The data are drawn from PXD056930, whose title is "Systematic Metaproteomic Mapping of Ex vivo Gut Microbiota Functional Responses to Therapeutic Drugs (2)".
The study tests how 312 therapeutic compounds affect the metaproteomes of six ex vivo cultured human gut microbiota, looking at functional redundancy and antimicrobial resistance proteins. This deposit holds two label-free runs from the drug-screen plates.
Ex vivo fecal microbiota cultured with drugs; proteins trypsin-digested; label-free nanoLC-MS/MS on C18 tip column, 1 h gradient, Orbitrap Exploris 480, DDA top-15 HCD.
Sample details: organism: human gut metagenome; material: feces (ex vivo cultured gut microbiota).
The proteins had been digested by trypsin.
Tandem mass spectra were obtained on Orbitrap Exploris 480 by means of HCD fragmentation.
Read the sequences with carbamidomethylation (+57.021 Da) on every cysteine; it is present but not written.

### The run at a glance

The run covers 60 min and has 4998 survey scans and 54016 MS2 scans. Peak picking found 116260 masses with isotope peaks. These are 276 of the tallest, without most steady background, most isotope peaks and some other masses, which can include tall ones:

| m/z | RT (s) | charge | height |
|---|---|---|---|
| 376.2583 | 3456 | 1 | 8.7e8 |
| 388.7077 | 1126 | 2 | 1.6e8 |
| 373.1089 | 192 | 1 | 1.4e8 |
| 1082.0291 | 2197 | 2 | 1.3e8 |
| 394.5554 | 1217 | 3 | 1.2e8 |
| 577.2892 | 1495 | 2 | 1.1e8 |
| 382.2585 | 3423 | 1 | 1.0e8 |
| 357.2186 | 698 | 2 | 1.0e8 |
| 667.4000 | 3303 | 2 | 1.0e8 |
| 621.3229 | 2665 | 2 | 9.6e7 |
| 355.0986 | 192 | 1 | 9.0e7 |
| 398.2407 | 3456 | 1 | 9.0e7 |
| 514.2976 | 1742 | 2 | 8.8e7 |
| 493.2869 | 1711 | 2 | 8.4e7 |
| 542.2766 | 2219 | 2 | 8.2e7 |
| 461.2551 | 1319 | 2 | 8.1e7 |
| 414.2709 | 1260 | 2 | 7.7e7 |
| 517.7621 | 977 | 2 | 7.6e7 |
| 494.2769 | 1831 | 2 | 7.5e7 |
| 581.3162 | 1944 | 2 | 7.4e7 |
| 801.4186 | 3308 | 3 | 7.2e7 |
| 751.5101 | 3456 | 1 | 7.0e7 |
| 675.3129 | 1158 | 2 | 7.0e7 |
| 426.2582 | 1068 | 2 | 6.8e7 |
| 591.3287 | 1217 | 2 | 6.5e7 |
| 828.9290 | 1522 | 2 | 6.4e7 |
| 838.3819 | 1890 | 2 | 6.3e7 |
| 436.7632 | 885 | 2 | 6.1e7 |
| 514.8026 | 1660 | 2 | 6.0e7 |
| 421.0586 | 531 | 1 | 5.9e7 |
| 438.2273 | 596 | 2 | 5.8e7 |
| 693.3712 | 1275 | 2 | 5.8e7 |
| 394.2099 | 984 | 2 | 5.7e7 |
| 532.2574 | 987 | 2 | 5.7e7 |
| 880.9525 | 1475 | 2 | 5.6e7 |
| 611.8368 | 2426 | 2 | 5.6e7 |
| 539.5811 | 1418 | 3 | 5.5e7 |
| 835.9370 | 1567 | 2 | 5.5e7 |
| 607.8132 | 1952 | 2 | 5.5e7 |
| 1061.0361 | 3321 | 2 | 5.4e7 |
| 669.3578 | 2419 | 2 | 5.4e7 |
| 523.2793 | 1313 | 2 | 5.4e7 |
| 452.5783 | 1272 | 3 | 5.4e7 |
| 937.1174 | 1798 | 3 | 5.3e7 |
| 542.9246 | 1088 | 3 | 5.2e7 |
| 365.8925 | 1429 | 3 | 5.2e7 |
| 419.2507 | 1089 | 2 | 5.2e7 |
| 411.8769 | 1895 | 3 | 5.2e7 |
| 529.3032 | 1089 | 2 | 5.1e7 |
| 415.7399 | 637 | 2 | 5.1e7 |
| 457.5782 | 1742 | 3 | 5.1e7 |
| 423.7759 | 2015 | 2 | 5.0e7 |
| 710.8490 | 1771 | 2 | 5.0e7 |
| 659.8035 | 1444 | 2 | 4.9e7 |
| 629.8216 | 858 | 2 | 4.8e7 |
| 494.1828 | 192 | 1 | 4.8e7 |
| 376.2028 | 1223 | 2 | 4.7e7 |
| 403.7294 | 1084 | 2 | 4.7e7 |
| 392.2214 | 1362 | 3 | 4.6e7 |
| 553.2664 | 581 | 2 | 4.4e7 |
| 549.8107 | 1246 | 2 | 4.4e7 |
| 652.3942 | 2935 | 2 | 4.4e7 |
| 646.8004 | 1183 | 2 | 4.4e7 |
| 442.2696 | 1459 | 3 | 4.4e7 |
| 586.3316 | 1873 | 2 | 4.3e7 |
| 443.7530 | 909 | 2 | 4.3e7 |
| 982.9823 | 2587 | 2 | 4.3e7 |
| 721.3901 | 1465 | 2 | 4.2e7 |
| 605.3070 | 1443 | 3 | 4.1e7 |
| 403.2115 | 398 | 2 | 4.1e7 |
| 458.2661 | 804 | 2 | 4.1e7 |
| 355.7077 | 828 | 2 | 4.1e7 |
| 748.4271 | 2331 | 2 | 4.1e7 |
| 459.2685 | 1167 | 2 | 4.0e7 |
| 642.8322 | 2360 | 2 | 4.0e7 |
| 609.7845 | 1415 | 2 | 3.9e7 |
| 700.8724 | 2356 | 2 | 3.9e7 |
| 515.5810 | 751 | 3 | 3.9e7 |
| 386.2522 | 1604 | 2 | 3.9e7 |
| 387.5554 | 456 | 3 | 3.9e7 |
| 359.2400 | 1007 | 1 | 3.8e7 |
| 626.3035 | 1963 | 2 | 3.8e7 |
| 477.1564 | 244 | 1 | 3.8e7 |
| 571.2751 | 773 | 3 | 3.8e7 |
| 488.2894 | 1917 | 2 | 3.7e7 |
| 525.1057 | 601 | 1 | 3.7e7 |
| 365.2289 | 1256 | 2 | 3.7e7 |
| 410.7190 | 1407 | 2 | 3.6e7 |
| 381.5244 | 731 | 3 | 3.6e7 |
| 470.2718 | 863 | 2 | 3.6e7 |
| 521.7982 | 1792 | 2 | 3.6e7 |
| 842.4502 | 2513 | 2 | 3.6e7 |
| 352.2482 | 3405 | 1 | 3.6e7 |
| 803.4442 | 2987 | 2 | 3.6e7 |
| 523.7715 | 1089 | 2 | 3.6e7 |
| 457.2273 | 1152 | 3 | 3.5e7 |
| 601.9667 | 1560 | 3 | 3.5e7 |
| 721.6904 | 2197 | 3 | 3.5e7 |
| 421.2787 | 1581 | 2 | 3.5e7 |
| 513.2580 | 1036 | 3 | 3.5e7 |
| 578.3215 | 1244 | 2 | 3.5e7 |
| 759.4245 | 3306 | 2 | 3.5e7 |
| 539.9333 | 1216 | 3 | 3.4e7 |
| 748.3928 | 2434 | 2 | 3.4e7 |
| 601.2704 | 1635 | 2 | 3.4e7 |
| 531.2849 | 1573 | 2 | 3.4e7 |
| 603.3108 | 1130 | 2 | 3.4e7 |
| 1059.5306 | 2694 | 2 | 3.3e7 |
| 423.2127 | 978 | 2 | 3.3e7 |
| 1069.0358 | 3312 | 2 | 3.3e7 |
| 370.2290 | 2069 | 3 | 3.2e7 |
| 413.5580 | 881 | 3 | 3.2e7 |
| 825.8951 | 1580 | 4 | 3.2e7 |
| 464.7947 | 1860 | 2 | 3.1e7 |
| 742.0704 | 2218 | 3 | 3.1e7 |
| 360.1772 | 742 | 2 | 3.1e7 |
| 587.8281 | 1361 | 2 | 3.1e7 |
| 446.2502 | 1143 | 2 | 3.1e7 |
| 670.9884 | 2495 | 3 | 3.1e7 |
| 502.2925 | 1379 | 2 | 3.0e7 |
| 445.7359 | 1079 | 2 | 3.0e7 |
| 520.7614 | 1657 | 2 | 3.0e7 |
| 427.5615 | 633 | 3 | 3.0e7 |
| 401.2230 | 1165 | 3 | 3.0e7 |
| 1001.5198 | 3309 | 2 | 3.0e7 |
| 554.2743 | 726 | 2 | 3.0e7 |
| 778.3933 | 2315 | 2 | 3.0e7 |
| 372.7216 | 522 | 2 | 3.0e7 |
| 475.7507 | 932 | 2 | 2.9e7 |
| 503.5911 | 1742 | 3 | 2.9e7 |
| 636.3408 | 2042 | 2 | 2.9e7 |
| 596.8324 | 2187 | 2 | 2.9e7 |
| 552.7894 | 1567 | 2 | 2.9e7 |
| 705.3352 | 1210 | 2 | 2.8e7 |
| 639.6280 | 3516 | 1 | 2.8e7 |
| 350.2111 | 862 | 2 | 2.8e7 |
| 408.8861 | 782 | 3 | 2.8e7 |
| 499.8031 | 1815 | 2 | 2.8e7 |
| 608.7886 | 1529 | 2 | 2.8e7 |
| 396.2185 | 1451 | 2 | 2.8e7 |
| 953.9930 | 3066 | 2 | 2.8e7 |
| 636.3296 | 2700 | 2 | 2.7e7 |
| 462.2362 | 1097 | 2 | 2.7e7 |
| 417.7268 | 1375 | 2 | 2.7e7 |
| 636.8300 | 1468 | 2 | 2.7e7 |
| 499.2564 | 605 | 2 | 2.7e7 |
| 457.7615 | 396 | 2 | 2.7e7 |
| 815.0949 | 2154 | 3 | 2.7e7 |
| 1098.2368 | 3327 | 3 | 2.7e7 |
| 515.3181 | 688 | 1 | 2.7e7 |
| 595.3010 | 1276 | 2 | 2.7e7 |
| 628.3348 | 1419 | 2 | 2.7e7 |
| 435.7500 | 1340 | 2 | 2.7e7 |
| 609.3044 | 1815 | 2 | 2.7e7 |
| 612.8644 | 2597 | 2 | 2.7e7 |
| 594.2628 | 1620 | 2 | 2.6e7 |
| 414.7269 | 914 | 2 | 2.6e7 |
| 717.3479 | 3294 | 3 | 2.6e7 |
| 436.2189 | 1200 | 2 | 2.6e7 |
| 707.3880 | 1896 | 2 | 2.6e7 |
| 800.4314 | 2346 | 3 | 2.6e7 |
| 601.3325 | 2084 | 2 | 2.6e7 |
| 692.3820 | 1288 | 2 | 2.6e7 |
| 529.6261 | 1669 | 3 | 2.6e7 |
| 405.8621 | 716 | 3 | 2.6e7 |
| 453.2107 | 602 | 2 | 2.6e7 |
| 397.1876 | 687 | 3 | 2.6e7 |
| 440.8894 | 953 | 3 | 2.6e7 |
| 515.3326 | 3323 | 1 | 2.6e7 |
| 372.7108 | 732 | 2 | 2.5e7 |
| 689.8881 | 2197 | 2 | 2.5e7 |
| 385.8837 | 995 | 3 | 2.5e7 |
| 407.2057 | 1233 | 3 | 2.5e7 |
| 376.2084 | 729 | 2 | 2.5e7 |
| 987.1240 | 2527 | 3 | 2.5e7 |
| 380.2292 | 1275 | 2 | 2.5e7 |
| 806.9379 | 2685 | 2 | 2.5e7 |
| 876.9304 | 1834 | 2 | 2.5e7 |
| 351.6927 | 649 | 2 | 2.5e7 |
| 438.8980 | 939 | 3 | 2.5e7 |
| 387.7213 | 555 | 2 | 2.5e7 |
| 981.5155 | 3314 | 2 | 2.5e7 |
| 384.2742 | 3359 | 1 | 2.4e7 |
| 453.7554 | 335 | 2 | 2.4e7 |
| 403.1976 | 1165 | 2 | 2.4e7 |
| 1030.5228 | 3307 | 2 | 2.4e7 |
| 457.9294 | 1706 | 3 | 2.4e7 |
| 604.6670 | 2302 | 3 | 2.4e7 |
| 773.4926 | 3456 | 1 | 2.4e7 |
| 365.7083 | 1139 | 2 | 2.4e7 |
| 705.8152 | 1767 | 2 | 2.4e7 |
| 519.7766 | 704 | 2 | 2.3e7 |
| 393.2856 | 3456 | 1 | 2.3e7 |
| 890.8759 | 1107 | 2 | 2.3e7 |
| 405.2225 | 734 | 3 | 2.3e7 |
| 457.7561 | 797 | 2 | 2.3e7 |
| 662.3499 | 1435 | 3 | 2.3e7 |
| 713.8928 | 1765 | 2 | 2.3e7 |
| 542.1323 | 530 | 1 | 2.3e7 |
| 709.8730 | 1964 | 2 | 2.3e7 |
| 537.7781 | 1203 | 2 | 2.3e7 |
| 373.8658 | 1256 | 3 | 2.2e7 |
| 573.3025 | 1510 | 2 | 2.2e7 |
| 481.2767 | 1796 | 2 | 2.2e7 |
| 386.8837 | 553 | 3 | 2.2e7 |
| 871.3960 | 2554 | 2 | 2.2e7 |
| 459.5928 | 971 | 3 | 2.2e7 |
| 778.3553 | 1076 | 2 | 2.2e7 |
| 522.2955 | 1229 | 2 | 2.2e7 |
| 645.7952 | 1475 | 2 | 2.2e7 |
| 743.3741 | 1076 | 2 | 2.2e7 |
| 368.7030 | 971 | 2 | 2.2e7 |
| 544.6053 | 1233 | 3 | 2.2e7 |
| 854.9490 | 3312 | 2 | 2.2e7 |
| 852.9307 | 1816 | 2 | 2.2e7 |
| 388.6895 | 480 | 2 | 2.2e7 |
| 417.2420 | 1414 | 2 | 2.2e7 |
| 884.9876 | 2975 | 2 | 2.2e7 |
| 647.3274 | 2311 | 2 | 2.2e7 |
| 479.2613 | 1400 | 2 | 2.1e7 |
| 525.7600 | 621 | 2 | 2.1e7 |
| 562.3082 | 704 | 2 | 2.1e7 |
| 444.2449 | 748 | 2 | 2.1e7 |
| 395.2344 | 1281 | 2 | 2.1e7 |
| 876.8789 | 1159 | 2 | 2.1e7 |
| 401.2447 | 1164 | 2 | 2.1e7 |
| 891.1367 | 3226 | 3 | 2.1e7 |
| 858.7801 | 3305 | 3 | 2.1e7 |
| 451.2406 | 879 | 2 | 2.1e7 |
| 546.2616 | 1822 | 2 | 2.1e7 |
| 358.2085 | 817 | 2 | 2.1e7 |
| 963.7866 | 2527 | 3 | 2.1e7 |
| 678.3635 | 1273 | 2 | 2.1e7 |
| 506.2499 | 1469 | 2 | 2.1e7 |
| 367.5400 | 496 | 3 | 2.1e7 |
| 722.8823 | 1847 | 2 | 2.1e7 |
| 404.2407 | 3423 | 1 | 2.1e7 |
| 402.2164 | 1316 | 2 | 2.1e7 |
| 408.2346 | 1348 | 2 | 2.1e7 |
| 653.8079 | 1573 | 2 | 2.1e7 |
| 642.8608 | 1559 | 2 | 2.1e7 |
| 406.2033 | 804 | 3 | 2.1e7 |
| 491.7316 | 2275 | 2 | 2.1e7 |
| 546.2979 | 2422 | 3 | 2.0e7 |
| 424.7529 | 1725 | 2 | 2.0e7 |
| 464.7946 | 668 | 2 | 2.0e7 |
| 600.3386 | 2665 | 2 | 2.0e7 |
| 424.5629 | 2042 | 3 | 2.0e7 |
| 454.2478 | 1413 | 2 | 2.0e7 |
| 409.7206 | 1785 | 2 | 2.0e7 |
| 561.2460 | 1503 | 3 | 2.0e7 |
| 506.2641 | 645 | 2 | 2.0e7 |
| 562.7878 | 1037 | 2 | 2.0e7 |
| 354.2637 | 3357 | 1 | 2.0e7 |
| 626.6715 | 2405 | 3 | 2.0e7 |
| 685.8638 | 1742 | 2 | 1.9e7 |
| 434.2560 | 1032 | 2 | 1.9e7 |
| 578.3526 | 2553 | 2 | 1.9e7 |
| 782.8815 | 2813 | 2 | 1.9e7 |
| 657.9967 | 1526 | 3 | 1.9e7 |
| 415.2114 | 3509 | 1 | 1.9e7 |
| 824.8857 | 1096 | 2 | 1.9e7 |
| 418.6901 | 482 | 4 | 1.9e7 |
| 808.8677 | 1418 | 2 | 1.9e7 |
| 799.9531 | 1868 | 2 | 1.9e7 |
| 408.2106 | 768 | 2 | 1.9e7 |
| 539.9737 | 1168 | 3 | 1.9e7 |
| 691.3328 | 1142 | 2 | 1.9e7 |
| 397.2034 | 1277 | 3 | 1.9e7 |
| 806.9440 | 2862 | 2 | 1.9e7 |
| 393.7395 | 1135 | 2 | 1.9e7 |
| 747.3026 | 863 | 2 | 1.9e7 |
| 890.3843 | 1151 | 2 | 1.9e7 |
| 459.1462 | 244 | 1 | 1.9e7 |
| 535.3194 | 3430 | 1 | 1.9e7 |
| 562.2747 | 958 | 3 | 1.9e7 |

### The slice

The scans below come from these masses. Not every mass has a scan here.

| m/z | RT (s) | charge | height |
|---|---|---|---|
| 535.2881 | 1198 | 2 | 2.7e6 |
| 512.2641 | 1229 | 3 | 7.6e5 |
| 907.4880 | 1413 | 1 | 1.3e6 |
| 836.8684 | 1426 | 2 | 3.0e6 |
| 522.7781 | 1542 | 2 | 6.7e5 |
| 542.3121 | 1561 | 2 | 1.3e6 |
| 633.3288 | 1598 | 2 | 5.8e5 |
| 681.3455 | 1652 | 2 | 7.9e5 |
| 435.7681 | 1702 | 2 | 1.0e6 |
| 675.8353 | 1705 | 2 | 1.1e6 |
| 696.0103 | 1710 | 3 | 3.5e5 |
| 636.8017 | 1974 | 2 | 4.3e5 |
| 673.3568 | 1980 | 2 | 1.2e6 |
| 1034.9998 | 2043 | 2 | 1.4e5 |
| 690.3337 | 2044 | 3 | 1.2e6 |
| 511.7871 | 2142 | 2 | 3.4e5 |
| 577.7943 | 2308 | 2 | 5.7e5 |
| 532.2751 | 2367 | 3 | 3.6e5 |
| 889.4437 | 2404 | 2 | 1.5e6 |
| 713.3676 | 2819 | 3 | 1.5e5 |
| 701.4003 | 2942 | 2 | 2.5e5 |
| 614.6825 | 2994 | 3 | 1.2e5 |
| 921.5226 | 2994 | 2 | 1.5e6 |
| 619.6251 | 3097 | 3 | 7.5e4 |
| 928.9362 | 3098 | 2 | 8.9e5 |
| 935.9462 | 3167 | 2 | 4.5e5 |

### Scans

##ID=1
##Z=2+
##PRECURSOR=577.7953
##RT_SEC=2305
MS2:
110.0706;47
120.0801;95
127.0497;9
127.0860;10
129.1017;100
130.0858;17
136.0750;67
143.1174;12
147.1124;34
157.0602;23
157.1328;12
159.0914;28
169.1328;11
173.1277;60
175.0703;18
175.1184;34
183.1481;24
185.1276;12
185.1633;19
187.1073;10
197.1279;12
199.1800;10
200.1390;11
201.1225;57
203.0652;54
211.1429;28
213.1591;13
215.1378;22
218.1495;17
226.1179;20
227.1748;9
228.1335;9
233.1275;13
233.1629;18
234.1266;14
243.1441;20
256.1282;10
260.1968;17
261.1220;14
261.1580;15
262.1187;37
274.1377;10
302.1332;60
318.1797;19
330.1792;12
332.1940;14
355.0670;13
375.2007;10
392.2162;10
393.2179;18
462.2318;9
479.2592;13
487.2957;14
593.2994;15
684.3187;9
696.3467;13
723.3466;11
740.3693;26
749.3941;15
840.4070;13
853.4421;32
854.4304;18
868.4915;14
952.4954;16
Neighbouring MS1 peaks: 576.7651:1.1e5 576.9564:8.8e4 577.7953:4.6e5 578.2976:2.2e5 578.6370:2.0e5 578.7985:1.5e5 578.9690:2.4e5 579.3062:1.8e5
Identified fragments: y2 +KA at 218.1495; y3 +N at 332.1940; y4 +F at 479.2592; y5 +N at 593.2994; y6 +F at 740.3693; b2 +SD at 203.0652; b3 +V at 302.1332; y2-H2O at 200.1390; y2-NH3 at 201.1225; y4-NH3 at 462.2318; y6-NH3 at 723.3466; a2 at 175.0703; a3 at 274.1377; LFN internal at 375.2007; F immonium at 120.0801
Ranking: {"SDVLFNFNKA": "almost certain"}

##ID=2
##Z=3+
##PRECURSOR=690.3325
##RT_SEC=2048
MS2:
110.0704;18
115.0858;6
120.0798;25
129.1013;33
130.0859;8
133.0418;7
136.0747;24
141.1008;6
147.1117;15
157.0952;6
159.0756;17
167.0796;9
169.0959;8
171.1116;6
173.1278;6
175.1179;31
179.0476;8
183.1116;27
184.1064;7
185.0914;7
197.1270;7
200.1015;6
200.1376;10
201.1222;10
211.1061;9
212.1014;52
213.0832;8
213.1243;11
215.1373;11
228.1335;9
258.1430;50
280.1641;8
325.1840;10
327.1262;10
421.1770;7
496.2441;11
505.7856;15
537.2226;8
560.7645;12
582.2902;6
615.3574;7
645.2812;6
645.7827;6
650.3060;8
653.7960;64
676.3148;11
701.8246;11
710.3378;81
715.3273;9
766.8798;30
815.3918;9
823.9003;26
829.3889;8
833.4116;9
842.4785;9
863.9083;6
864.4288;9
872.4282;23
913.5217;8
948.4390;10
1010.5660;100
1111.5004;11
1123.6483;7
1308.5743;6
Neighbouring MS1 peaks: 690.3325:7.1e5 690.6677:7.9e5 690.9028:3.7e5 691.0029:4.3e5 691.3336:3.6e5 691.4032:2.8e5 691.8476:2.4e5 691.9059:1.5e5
Identified fragments: y1 +R at 175.1179; y7(2+) at 496.2441; y8(2+) +E at 560.7645; y10(2+) +GE at 653.7960; y11(2+) +I at 710.3378; y12(2+) +I at 766.8798; y13(2+) +N at 823.9003; y14(2+) +P at 872.4282; b2 +(pyro)-QV at 211.1061; b5 +DPN at 537.2226; b6 +I at 650.3060; y10-NH3(2+) at 645.2812; y11-NH3(2+) at 701.8246; y13-NH3(2+) at 815.3918; y14-NH3(2+) at 863.9083; a2 at 183.1116; PNI internal at 325.1840; DPN internal at 327.1262; H immonium at 110.0704; C(cam) immonium at 133.0418; Y immonium at 136.0747; y10-NH3(2+) isotope at 645.7827
Ranking: {"(pyro)-QVDPNIIGEEHYSICRR": "almost certain"}
Looks chimeric with: SAVLPANLIQAQR, charge 2, m/z 690.90; its peaks: b2 at 159.0756; b3 at 258.1430; y7 at 842.4785; y9 at 1010.5660; y10 at 1123.6483

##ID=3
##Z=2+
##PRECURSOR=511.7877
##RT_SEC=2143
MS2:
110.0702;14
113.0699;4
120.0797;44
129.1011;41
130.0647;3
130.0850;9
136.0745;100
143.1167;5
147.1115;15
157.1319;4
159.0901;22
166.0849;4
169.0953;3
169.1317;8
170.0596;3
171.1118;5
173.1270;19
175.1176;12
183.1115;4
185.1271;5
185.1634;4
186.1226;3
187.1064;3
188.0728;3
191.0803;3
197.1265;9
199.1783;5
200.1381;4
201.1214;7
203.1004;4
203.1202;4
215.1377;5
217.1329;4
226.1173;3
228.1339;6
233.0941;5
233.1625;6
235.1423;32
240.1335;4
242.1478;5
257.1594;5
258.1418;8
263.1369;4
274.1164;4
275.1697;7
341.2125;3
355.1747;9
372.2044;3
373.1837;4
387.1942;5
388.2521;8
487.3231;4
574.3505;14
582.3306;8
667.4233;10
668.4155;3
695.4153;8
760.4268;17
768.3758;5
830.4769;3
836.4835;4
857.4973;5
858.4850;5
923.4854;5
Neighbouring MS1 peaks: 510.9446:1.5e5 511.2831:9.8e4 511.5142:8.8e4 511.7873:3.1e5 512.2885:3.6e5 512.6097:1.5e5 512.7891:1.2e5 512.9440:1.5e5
Identified fragments: y1 +K at 147.1115; y2 +Q at 275.1697; y3 +L at 388.2521; y4 +V at 487.3231; y5 +S at 574.3505; y6 +W at 760.4268; y7 +Y at 923.4854; b2 +VY at 263.1369; y1-H2O at 129.1011; y1-NH3 at 130.0850; y2-H2O at 257.1594; y2-NH3 at 258.1418; y6-NH3(2+) at 372.2044; a2 at 235.1423; SV-H2O internal at 169.0953; SV internal at 187.1064; LQ internal at 242.1478; WS internal at 274.1164; VLQ internal at 341.2125; WSV-H2O internal at 355.1747; WSV internal at 373.1837; Y immonium at 136.0745; W immonium at 159.0901
Ranking: {"VYWSVLQK": "almost certain"}

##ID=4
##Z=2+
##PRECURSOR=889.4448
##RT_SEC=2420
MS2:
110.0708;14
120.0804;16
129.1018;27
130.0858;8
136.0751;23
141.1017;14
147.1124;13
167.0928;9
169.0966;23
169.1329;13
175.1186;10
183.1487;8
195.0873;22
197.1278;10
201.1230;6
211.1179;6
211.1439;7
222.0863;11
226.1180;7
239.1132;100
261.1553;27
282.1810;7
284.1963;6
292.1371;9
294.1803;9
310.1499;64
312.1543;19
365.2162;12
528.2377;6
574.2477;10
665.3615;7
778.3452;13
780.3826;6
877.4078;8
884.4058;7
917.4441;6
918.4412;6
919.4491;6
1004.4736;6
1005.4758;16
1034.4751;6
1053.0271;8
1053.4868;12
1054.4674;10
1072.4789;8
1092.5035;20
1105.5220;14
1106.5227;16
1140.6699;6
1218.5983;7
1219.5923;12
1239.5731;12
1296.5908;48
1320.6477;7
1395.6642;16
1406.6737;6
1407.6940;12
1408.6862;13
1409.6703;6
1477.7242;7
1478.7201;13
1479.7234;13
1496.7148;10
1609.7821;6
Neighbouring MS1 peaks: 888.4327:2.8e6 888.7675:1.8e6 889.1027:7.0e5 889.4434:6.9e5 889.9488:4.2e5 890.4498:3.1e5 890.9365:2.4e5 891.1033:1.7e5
Identified fragments: y1 +R at 175.1186; y7 at 778.3452; y8 +V at 877.4078; y9 +Q at 1005.4758; y10 +S at 1092.5035; y11 +F at 1239.5731; y12 +G at 1296.5908; y13 +V at 1395.6642; y14 +T at 1496.7148; y15 +L at 1609.7821; b2 +AP at 169.0966; b3 +L at 282.1810; b4-H2O at 365.2162; a2 at 141.1017; F immonium at 120.0804
Ranking: {"APLTVGFSQVGSESGWR": "almost certain"}

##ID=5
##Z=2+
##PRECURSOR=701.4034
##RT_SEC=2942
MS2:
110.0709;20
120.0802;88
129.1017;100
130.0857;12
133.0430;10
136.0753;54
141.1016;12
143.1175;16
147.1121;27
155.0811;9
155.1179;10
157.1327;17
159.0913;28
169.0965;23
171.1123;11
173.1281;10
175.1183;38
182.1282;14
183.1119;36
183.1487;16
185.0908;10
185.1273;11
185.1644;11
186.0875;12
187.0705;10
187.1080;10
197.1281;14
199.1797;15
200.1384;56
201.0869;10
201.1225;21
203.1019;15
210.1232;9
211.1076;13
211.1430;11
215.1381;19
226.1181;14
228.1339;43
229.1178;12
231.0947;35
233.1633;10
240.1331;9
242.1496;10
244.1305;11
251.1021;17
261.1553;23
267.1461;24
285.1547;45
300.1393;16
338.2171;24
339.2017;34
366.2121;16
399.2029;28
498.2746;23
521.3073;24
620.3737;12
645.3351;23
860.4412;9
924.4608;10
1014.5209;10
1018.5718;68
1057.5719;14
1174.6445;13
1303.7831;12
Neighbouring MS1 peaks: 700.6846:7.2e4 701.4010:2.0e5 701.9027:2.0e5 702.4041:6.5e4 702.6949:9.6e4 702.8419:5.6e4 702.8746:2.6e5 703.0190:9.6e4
Identified fragments: y1 +K at 147.1121; y2 +N at 261.1553; y4 +FL at 521.3073; y5 +V at 620.3737; y9 at 1018.5718; b2 +QV at 228.1339; b3 +G at 285.1547; y1-H2O at 129.1017; y1-NH3 at 130.0857; y2-NH3 at 244.1305; b2-H2O at 210.1232; b2-NH3 at 211.1076; b3-H2O at 267.1461; b4-H2O at 366.2121; a2 at 200.1384; PAM internal at 300.1393; VPAM internal at 399.2029; PAMVV internal at 498.2746; F immonium at 120.0802
Ranking: {"QVGVPAMVVFLNK": "almost certain"}

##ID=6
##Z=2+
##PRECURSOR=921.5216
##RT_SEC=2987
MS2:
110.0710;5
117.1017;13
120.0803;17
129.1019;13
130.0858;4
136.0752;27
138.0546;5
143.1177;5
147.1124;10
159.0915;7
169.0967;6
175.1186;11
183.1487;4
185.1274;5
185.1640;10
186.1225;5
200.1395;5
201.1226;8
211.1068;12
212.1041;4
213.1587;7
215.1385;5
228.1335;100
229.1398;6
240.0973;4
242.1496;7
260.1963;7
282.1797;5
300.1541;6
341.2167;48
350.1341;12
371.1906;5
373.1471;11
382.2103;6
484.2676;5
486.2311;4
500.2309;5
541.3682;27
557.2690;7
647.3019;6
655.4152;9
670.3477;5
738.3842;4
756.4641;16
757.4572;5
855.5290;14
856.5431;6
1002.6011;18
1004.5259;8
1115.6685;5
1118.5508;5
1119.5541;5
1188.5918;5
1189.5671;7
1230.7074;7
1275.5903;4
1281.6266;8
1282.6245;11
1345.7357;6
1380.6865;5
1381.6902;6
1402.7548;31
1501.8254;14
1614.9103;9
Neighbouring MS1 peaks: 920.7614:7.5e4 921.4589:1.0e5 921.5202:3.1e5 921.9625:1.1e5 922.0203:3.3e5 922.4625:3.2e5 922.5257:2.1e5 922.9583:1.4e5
Identified fragments: y1 +K at 147.1124; y2 +L at 260.1963; y5 +PAI at 541.3682; y6 +N at 655.4152; y7 +T at 756.4641; y8 +V at 855.5290; y9 +F at 1002.6011; y10 +L at 1115.6685; y11 +D at 1230.7074; y12 +D at 1345.7357; y13 +G at 1402.7548; y14 +V at 1501.8254; y15 +L at 1614.9103; b2 +VQ at 228.1335; b3 +L at 341.2167; y1-H2O at 129.1019; y1-NH3 at 130.0858; b2-NH3 at 211.1068; b13-NH3 at 1381.6902; a2 at 200.1395; PA internal at 169.0967; AI internal at 185.1274; LV-CO internal at 185.1640; VT internal at 201.1226; NP internal at 212.1041; LV internal at 213.1587; QL internal at 242.1496; PAI internal at 282.1797; F immonium at 120.0803
Ranking: {"VQLVGDDLFVTNPAILK": "almost certain"}

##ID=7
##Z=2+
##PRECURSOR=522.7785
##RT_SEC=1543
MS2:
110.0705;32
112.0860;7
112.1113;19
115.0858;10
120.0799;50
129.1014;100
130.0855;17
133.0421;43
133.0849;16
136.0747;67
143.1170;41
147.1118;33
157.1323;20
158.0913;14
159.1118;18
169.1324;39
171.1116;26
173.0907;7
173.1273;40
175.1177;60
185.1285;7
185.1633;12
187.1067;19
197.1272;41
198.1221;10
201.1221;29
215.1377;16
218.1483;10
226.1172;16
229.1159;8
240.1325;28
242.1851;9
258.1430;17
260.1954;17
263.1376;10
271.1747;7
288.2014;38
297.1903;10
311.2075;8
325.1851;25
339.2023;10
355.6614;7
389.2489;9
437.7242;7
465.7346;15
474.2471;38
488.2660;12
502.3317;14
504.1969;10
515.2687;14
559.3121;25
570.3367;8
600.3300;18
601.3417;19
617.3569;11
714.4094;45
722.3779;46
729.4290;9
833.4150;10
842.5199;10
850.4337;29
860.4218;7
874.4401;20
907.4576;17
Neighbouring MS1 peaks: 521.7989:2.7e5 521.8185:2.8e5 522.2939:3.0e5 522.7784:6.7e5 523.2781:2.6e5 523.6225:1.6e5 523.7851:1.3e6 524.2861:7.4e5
Identified fragments: y1 +R at 175.1177; y2 +I at 288.2014; y3 +T at 389.2489; y4 +I at 502.3317; y5 +D at 617.3569; y6 +P at 714.4094; y7 +C at 874.4401; y7(2+) at 437.7242; b2 +AV at 171.1116; y1-NH3 at 158.0913; y2-NH3 at 271.1747; y5-NH3 at 600.3300; a2 at 143.1170; R-NH3 immonium at 112.0860; C(cam) immonium at 133.0421
Ranking: {"AVCPDITIR": "almost certain"}

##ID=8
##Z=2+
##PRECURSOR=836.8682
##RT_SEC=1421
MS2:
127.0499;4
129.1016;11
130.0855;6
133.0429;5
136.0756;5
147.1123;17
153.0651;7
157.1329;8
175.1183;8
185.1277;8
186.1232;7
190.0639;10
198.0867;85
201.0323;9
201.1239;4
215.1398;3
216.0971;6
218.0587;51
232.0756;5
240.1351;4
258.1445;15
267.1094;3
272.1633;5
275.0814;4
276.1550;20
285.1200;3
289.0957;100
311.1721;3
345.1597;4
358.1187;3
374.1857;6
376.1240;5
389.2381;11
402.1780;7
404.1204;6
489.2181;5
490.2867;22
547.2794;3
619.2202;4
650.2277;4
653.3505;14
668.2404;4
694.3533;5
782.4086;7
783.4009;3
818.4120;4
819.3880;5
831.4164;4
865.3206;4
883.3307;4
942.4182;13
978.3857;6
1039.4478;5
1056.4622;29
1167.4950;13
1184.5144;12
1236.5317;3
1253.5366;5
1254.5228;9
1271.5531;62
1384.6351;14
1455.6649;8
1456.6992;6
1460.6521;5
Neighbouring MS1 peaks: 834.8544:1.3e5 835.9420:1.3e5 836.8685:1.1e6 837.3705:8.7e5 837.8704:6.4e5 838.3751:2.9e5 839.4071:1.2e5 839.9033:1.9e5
Identified fragments: y1 +K at 147.1123; y2 +E at 276.1550; y3 +I at 389.2381; y4 +T at 490.2867; y5 +Y at 653.3505; y7 +CE at 942.4182; y8 +N at 1056.4622; y9 +Q at 1184.5144; y10 +S at 1271.5531; y11 +L at 1384.6351; y12 +A at 1455.6649; b2 +GC at 218.0587; b3 +A at 289.0957; b4 +L at 402.1780; b5 +S at 489.2181; y1-H2O at 129.1016; y1-NH3 at 130.0855; y2-H2O at 258.1445; y8-NH3 at 1039.4478; y9-NH3 at 1167.4950; y10-H2O at 1253.5366; y10-NH3 at 1254.5228; a2 at 190.0639; a4 at 374.1857; AL-CO internal at 157.1329; AL internal at 185.1277; SQ-H2O internal at 198.0867; LS internal at 201.1239; TI internal at 215.1398; SQ internal at 216.0971; CA internal at 232.0756; NC internal at 275.0814; CAL internal at 345.1597; NCE internal at 404.1204; C(cam) immonium at 133.0429; Y immonium at 136.0756
Ranking: {"GCALSQNCEYTIEK": "almost certain"}

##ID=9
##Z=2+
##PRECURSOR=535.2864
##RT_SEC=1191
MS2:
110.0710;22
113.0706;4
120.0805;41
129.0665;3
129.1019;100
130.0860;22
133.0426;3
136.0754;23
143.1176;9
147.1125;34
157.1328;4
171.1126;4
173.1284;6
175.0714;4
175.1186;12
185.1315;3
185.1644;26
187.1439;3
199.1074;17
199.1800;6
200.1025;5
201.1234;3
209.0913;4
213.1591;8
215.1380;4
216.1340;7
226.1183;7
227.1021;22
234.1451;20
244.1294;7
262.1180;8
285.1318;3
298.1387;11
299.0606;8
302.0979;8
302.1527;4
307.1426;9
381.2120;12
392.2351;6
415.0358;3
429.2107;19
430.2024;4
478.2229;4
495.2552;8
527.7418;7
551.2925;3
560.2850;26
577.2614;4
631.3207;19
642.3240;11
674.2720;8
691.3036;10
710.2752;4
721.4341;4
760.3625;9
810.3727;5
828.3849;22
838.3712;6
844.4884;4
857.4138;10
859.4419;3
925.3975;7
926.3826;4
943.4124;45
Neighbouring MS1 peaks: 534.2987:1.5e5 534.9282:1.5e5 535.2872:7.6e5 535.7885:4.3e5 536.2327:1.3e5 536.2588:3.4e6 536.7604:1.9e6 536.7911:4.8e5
Identified fragments: y1 +K at 147.1125; y2 +C at 307.1426; y5 +PGV at 560.2850; y6 +A at 631.3207; y7 +E at 760.3625; y8 +P at 857.4138; y8(2+) at 429.2107; b2 +LV at 213.1591; y1-H2O at 129.1019; y1-NH3 at 130.0860; a2 at 185.1644; APG internal at 226.1183; PEA internal at 298.1387; C(cam) immonium at 133.0426
Ranking: {"LVPEAPGVCK": "almost certain"}

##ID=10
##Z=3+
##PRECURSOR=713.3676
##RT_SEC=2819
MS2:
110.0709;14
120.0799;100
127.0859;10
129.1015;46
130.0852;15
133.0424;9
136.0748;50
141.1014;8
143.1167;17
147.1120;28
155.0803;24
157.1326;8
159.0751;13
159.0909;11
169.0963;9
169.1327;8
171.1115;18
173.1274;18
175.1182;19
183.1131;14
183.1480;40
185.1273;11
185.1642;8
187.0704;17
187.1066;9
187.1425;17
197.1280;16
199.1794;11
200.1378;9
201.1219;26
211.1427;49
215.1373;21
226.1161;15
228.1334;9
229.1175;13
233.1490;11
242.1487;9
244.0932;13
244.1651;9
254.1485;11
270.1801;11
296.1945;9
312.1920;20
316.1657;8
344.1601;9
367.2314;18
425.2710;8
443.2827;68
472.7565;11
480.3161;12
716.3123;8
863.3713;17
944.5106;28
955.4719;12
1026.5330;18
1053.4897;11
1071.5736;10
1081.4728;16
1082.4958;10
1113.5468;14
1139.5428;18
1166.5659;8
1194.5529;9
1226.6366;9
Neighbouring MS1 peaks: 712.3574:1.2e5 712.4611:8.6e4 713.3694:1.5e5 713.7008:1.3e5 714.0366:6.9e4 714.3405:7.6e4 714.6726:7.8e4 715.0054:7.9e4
Identified fragments: y1 +K at 147.1120; y8 at 944.5106; y8(2+) at 472.7565; b6 at 716.3123; b7 +F at 863.3713; b9 +FA at 1081.4728; b10 +L at 1194.5529; y1-H2O at 129.1015; y1-NH3 at 130.0852; b2-NH3(2+) at 120.0799; a10 at 1166.5659; C(cam) immonium at 133.0424
Ranking: {"RVQDGCFFALPQSPQLFK": "more likely than not"}

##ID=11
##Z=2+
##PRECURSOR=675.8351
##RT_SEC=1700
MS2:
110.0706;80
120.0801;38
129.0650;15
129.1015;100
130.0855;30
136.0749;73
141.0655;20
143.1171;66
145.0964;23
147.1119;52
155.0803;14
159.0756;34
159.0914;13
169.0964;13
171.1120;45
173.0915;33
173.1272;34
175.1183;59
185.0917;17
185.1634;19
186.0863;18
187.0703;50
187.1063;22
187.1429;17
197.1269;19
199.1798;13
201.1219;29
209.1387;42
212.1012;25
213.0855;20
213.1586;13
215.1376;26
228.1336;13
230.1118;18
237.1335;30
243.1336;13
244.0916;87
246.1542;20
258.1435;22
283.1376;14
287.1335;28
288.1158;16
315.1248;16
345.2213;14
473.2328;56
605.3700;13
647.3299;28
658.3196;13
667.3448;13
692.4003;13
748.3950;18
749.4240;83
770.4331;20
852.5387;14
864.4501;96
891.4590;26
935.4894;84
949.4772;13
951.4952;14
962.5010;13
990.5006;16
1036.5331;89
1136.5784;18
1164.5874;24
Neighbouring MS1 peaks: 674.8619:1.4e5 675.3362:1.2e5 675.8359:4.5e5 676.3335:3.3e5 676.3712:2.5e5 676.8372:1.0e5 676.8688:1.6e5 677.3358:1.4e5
Identified fragments: y1 +R at 175.1183; y2 +A at 246.1542; y3 +V at 345.2213; y5 +FL at 605.3700; y6 +S at 692.4003; y7 +G at 749.4240; y8 +D at 864.4501; y9 +A at 935.4894; y10 +T at 1036.5331; y12 +GA at 1164.5874; y13(2+) +E at 647.3299; b2 +GE at 187.0703; b3 +G at 244.0916; b4 +A at 315.1248; a2 at 159.0756; a4 at 287.1335; GAT-H2O internal at 212.1012; GAT internal at 230.1118; TAD internal at 288.1158; F immonium at 120.0801
Ranking: {"GEGATADGSFLVAR": "almost certain"}

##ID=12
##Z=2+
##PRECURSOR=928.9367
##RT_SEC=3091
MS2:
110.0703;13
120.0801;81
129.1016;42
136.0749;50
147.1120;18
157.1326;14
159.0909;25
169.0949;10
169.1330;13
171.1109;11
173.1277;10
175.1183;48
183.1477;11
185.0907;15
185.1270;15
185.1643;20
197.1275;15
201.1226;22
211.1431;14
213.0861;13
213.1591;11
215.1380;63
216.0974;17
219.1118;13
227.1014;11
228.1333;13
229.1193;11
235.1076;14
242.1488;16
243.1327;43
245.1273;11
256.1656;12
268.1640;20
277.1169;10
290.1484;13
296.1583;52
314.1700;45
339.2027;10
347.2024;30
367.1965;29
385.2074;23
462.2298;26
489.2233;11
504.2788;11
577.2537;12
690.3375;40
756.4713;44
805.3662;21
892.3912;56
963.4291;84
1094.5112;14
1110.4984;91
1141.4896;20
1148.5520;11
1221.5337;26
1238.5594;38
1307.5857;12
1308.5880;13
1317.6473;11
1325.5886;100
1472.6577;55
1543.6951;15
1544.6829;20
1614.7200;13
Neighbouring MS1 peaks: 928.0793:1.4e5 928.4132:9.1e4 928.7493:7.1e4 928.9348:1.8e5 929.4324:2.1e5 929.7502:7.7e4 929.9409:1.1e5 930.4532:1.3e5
Identified fragments: y1 +R at 175.1183; y3 +AT at 347.2024; y4 +D at 462.2298; y5 +D at 577.2537; y6 +L at 690.3375; y7 +D at 805.3662; y8 +S at 892.3912; y9 +A at 963.4291; y10 +F at 1110.4984; y11 +Q at 1238.5594; y12 +S at 1325.5886; y13 +F at 1472.6577; y14 +A at 1543.6951; y15 +A at 1614.7200; b2 +EL at 243.1327; b3 +A at 314.1700; b4 +A at 385.2074; y11-NH3 at 1221.5337; y12-H2O at 1307.5857; b3-H2O at 296.1583; b4-H2O at 367.1965; a2 at 215.1380; LA-CO internal at 157.1326; LA internal at 185.1270; DL-CO internal at 201.1226; SQ internal at 216.0974; AF internal at 219.1118; DL internal at 229.1193; FS internal at 235.1076; LAA internal at 256.1656; AAF internal at 290.1484; F immonium at 120.0801; y12-H2O isotope at 1308.5880
Ranking: {"ELAAFSQFASDLDDATR": "almost certain"}

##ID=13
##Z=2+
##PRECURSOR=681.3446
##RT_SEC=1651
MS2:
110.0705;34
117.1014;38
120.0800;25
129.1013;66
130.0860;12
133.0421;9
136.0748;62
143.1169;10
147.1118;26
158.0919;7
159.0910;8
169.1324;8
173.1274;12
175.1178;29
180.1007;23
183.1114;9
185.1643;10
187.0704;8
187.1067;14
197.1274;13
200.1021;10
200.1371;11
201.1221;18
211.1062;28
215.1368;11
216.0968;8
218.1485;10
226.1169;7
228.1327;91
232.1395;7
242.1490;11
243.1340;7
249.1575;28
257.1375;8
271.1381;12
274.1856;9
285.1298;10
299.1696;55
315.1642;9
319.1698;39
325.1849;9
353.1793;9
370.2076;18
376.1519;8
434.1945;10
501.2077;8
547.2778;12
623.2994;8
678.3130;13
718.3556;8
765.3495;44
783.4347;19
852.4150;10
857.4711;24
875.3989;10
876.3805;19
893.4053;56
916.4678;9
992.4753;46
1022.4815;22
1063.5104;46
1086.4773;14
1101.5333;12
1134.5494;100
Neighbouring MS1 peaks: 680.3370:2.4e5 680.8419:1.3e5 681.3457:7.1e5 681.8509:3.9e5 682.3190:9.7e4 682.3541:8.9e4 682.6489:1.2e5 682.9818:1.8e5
Identified fragments: y1 +R at 175.1178; y2 +G at 232.1395; y3 +S at 319.1698; y4 +D at 434.1945; y5 +I at 547.2778; y6 +M at 678.3130; y7 +S at 765.3495; y8 +Q at 893.4053; y9 +V at 992.4753; y10 +A at 1063.5104; y11 +A at 1134.5494; b2 +VQ at 228.1327; b3 +A at 299.1696; b4 +A at 370.2076; y1-NH3 at 158.0919; y8-H2O at 875.3989; y8-NH3 at 876.3805; y12-NH3(2+) at 623.2994; b2-NH3 at 211.1062; b4-NH3 at 353.1793; a2 at 200.1371; QA internal at 200.1021; QS internal at 216.0968; AAV internal at 242.1490; QAA internal at 271.1381; VQS internal at 315.1642
Ranking: {"VQAAVQSMIDSGR": "almost certain"}

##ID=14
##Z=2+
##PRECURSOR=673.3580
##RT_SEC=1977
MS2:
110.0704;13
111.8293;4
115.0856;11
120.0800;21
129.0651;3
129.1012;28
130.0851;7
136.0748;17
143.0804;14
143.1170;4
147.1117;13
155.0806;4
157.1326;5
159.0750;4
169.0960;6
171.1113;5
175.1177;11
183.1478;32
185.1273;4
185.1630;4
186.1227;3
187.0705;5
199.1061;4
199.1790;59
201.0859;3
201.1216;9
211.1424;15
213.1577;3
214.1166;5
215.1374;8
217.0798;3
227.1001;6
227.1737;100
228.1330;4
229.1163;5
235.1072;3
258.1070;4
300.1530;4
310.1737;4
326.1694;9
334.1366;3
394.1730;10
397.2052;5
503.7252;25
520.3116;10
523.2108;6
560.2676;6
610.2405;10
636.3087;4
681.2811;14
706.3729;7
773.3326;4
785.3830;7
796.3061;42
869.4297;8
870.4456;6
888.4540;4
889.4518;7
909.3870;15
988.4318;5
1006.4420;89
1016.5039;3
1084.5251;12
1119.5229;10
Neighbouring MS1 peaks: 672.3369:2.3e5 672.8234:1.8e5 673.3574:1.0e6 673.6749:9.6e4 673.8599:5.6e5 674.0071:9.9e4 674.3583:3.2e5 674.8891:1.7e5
Identified fragments: y1 +K at 147.1117; y3 +CS at 394.1730; y4 +E at 523.2108; y5 +S at 610.2405; y6 +A at 681.2811; y7 +D at 796.3061; y8 +I at 909.3870; y9 +P at 1006.4420; y9(2+) at 503.7252; y10 +I at 1119.5229; y10(2+) at 560.2676; b2 +IL at 227.1737; y1-H2O at 129.1012; y1-NH3 at 130.0851; y9-H2O at 988.4318; a2 at 199.1790; AS internal at 159.0750; IP-CO internal at 183.1478; DA internal at 187.0705; ID-CO internal at 201.1216; IP internal at 211.1424; SE internal at 217.0798; ID internal at 229.1163; IDA internal at 300.1530; PID internal at 326.1694; PIDA internal at 397.2052
Ranking: {"ILIPIDASECSK": "almost certain"}

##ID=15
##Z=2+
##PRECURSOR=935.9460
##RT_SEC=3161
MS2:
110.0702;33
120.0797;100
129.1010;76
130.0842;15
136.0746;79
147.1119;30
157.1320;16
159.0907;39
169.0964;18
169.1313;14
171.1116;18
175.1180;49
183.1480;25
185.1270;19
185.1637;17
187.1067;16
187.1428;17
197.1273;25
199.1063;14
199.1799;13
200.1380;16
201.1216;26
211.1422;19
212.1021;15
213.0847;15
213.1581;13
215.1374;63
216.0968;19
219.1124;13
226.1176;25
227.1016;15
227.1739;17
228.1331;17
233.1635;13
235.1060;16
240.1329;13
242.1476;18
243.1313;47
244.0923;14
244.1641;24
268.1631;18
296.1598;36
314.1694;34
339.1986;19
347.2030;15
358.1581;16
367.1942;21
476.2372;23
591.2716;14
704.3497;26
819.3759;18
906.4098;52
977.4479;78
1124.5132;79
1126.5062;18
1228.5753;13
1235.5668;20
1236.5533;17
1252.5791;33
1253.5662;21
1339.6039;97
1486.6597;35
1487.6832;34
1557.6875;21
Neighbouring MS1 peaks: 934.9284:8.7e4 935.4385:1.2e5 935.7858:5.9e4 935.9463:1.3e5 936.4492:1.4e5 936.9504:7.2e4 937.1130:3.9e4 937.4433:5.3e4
Identified fragments: -
Ranking: unknown

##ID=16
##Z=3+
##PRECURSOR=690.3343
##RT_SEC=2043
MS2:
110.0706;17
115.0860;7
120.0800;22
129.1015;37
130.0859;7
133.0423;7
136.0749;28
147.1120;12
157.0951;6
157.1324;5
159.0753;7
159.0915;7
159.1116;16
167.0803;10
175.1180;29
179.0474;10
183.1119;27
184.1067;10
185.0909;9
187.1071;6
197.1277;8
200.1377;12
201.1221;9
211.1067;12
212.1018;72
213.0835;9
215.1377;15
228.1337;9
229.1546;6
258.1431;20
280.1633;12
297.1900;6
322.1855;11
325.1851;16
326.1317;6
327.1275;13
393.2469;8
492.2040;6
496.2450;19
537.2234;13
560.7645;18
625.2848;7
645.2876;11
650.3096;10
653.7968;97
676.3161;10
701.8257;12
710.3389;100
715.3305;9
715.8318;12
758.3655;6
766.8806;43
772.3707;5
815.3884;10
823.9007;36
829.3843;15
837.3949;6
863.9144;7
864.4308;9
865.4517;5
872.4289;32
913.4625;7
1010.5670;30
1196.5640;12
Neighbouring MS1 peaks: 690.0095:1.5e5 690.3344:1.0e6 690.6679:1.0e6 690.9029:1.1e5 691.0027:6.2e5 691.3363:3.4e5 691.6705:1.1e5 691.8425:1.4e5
The same precursor as scan 2 and at about the same time. Recurring here: scan 2's y1, y7(2+), y8(2+), y10(2+), y11(2+), y12(2+), y13(2+) and y14(2+).
Identified fragments: y1 +R at 175.1180; y7(2+) at 496.2450; y8(2+) +E at 560.7645; y9(2+) +E at 625.2848; y10(2+) +G at 653.7968; y11(2+) +I at 710.3389; y12(2+) +I at 766.8806; y13(2+) +N at 823.9007; y14(2+) +P at 872.4289; b2 +(pyro)-QV at 211.1067; b3 +D at 326.1317; b5 +PN at 537.2234; b6 +I at 650.3096; y6-NH3 at 837.3949; y10-NH3(2+) at 645.2876; y11-NH3(2+) at 701.8257; y12-NH3(2+) at 758.3655; y13-NH3(2+) at 815.3884; y14-NH3(2+) at 863.9144; a2 at 183.1119; PN-CO internal at 184.1067; DP-CO internal at 185.0909; NI-CO internal at 200.1377; SI internal at 201.1221; PN internal at 212.1018; DP internal at 213.0835; NI internal at 228.1337; PNI internal at 325.1851; DPN internal at 327.1275; H immonium at 110.0706; C(cam) immonium at 133.0423; Y immonium at 136.0749
Ranking: {"(pyro)-QVDPNIIGEEHYSICRR": "almost certain"}

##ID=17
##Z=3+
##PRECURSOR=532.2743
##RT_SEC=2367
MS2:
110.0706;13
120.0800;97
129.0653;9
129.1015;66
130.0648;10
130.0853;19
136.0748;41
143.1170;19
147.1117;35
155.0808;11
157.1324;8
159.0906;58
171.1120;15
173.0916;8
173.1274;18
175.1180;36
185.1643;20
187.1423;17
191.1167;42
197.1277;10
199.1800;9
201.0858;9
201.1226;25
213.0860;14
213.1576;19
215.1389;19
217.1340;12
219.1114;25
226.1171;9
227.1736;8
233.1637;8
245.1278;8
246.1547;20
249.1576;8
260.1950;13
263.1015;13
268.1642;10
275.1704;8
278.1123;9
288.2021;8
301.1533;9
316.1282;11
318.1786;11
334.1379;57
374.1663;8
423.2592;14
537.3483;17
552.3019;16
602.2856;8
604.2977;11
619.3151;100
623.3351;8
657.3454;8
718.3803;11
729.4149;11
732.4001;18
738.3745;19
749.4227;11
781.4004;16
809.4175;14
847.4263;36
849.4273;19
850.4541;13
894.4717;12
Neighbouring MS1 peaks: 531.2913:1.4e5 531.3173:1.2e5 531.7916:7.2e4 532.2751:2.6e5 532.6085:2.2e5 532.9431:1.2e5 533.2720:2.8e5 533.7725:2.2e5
Identified fragments: y1 +K at 147.1117; y2 +I at 260.1950; y3 +Y at 423.2592; y4 +E at 552.3019; y5 +W at 738.3745; y6 +A at 809.4175; b6 at 657.3454; y1-H2O at 129.1015; y1-NH3 at 130.0853; Y immonium at 136.0748; W immonium at 159.0906
Ranking: {"TNKIEAEAWEYIK": "almost certain"}

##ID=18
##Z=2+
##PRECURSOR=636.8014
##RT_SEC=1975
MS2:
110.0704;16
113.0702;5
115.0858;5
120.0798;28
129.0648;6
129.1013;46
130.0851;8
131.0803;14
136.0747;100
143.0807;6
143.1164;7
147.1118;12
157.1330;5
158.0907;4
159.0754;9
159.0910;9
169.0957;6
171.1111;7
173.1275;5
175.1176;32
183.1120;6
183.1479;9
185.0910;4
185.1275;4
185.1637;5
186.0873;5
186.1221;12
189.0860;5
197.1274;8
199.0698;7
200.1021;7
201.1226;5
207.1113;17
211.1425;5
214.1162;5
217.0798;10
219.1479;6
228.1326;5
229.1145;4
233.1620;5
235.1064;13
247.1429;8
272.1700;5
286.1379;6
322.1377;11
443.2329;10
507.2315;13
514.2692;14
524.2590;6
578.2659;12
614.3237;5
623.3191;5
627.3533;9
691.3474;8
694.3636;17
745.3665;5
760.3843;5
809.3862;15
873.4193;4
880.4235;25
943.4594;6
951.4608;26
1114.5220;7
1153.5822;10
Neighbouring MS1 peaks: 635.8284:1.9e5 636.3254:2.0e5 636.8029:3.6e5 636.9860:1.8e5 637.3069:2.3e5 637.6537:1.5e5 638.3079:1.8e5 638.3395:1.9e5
Identified fragments: y1 +R at 175.1176; y3 +YW at 524.2590; y4 +V at 623.3191; y5 +A at 694.3636; y6 +D at 809.3862; y7 +A at 880.4235; y8 +A at 951.4608; y9 +Y at 1114.5220; b2 +SA at 159.0754; b3 +Y at 322.1377; y1-NH3 at 158.0907; y3-NH3 at 507.2315; a2 at 131.0803; AA-CO internal at 115.0858; AA internal at 143.0807; AV-CO internal at 143.1164; AV internal at 171.1111; AY-CO internal at 207.1113; AY internal at 235.1064; DAV internal at 286.1379; Y immonium at 136.0747; W immonium at 159.0910
Ranking: {"SAYAADAVYWR": "almost certain"}

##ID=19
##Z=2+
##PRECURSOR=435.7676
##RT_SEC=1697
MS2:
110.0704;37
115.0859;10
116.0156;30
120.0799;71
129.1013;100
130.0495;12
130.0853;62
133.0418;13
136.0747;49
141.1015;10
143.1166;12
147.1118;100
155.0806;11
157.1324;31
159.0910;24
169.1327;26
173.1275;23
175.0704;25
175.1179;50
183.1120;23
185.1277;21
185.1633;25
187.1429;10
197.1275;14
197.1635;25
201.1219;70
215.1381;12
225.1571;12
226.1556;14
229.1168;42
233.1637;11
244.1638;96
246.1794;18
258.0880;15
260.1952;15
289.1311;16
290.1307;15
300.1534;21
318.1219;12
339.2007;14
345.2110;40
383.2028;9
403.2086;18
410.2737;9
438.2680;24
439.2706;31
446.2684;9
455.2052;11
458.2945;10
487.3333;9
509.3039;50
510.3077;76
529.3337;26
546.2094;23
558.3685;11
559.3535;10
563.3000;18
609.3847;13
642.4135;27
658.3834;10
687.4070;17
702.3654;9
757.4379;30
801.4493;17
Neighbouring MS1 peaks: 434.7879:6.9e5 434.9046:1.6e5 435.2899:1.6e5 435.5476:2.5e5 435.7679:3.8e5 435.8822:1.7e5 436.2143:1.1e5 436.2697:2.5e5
Identified fragments: y1 +K at 147.1118; y2 +P at 244.1638; y3 +T at 345.2110; y4 +I at 458.2945; y5 +A at 529.3337; y6 +L at 642.4135; y7 +D at 757.4379; b2 +LD at 229.1168; y1-H2O at 129.1013; y1-NH3 at 130.0853; y2-H2O at 226.1556; a2 at 201.1219; DLA internal at 300.1534
Ranking: {"LDLAITPK": "almost certain"}

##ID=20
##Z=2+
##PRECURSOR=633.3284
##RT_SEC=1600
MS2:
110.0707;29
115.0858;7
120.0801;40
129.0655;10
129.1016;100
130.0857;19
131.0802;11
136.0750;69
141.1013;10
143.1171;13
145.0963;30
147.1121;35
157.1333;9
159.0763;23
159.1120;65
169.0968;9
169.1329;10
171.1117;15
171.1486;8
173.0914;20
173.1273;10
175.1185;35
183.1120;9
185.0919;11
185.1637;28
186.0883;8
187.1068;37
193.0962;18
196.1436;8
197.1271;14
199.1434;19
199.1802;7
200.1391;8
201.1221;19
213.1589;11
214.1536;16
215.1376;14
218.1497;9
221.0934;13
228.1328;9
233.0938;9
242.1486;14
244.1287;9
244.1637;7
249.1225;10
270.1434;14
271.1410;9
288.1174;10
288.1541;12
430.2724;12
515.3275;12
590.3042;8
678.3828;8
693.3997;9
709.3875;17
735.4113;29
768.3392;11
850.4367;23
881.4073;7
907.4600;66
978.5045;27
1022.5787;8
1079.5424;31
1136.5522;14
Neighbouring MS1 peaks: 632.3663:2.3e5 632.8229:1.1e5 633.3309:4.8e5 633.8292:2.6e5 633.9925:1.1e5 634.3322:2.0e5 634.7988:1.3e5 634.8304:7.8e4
Identified fragments: y1 +R at 175.1185; y5 at 515.3275; y7 +GY at 735.4113; y8 +N(deam) at 850.4367; y9 +G at 907.4600; y10 +A at 978.5045; y11 +T at 1079.5424; b2 +SV at 187.1068; b3 +T at 288.1541; b2-H2O at 169.0968; b3-H2O at 270.1434; a2 at 159.1120; GAL internal at 242.1486; Y immonium at 136.0750
Ranking: {"SVTAGN(deam)GYGALVR": "almost certain"}

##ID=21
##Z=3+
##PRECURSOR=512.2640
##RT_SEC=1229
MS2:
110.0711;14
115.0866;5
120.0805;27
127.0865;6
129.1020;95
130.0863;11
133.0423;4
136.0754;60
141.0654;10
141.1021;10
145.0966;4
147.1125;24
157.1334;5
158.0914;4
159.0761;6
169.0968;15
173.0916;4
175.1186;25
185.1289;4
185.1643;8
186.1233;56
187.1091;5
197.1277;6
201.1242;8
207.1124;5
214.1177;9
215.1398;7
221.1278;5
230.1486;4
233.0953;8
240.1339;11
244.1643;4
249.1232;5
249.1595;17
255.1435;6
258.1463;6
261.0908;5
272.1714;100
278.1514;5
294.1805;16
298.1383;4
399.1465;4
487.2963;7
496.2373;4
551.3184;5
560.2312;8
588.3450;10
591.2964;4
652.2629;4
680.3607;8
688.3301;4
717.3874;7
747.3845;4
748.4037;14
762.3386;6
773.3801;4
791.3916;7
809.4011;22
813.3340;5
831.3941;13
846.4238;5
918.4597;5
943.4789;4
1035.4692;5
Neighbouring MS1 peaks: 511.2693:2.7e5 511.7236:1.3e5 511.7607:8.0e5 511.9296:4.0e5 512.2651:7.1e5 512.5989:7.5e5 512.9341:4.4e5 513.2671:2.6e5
Identified fragments: y1 +R at 175.1186; y4 +AQL at 487.2963; y5 +T at 588.3450; y6 +E at 717.3874; y7 +E at 846.4238; y8 +P at 943.4789; b5 at 591.2964; y1-NH3 at 158.0914; a2 at 207.1124; Y immonium at 136.0754
Ranking: {"YAKPMPEETAQLR isolated at M+1": "highly likely"}

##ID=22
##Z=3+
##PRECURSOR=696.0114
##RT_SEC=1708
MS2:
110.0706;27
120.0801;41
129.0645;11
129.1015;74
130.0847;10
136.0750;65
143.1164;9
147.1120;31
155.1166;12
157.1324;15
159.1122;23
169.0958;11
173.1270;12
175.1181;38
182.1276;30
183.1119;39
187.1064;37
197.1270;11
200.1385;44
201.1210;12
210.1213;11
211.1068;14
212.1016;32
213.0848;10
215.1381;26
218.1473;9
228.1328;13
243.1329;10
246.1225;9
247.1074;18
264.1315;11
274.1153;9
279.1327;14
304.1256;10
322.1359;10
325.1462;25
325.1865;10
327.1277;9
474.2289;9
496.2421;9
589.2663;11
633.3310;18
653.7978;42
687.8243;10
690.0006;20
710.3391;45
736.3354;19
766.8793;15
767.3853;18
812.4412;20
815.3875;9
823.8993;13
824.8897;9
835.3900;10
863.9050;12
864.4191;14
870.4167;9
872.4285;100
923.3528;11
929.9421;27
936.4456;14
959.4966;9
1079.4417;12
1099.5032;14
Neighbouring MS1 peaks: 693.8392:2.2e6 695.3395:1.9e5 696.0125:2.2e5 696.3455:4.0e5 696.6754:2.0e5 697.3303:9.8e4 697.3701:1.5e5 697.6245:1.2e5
Compared with scan 16, this peptide measures about 17.03 Da heavier. The peaks in common include scan 16's y1, y7(2+), y10(2+), y11(2+), y12(2+), y13(2+) and y14(2+). Moved by the same mass: scan 16's b2 to 228.1328.
Identified fragments: y1 +R at 175.1181; y7(2+) at 496.2421; y10(2+) +GEE at 653.7978; y11(2+) +I at 710.3391; y12(2+) +I at 766.8793; y13(2+) +N at 823.8993; y14(2+) +P at 872.4285; y15(2+) +D at 929.9421; b2 +QV at 228.1328; y13-NH3(2+) at 815.3875; b2-H2O at 210.1213; b2-NH3 at 211.1068; b3-H2O at 325.1462; a2 at 200.1385; parent-H2O(3+) at 690.0006; SI-CO internal at 173.1270; SI-H2O internal at 183.1119; SI internal at 201.1210; PN internal at 212.1016; DP internal at 213.0848; PNI internal at 325.1865; DPN internal at 327.1277; H immonium at 110.0706; Y immonium at 136.0750; y12(2+) isotope at 767.3853
Ranking: {"QVDPNIIGEEHYSICRR": "almost certain"}

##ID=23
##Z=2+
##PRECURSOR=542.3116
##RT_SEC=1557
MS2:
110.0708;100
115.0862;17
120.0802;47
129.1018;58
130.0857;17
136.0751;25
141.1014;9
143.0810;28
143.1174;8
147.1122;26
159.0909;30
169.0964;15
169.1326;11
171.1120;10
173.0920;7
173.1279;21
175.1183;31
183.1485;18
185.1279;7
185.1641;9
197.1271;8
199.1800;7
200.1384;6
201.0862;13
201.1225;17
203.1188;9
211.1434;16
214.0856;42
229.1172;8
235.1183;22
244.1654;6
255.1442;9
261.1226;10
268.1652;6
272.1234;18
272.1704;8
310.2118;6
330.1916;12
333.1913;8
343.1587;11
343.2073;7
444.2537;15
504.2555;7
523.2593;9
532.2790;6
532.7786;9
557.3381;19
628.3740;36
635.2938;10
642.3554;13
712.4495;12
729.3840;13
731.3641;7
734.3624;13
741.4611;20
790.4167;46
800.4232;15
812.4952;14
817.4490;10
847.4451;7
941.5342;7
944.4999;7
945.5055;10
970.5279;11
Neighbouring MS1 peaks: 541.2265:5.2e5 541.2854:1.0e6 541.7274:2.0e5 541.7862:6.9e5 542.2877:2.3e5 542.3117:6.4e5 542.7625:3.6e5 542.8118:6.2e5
Identified fragments: y1 +R at 175.1183; y2 +P at 272.1704; y3 +A at 343.2073; y4 +T at 444.2537; y5 +L at 557.3381; y6 +A at 628.3740; y7 +L at 741.4611; y8 +A at 812.4952; y9 +E at 941.5342; b2 +AA at 143.0810; b3 +E at 272.1234; b4 +A at 343.1587; y2-NH3 at 255.1442; a2 at 115.0862
Ranking: {"AAEALALTAPR": "almost certain"}
Looks chimeric with: HPLVMGNWK, charge 2, m/z 541.28; its peaks: y1 at 147.1122; b2 at 235.1183; y2 at 333.1913; y4 at 504.2555; y5 at 635.2938; y6 at 734.3624; y7 at 847.4451; y8 at 944.4999

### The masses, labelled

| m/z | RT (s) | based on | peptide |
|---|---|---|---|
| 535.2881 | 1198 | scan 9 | LVPEAPGVCK |
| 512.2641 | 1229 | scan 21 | YAKPMPEETAQLR isolated at M+1 |
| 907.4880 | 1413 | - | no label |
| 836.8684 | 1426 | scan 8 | GCALSQNCEYTIEK |
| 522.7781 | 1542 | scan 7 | AVCPDITIR |
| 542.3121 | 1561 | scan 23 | AAEALALTAPR |
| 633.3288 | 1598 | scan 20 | SVTAGN(deam)GYGALVR |
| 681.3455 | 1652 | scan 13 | VQAAVQSMIDSGR |
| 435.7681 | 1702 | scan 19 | LDLAITPK |
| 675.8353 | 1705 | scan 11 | GEGATADGSFLVAR |
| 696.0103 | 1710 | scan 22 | QVDPNIIGEEHYSICRR |
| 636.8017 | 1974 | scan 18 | SAYAADAVYWR |
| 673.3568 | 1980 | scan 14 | ILIPIDASECSK |
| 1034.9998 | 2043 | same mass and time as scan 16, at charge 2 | (pyro)-QVDPNIIGEEHYSICRR |
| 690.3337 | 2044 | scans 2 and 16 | (pyro)-QVDPNIIGEEHYSICRR |
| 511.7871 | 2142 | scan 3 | VYWSVLQK |
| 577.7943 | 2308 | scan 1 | SDVLFNFNKA |
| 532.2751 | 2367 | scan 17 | TNKIEAEAWEYIK |
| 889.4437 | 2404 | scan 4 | APLTVGFSQVGSESGWR |
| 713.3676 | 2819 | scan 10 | RVQDGCFFALPQSPQLFK (uncertain) |
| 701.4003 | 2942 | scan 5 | QVGVPAMVVFLNK |
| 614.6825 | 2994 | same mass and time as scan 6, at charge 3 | VQLVGDDLFVTNPAILK |
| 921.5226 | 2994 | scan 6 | VQLVGDDLFVTNPAILK |
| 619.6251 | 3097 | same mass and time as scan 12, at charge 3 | ELAAFSQFASDLDDATR |
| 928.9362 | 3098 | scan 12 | ELAAFSQFASDLDDATR |
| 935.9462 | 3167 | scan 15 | no label |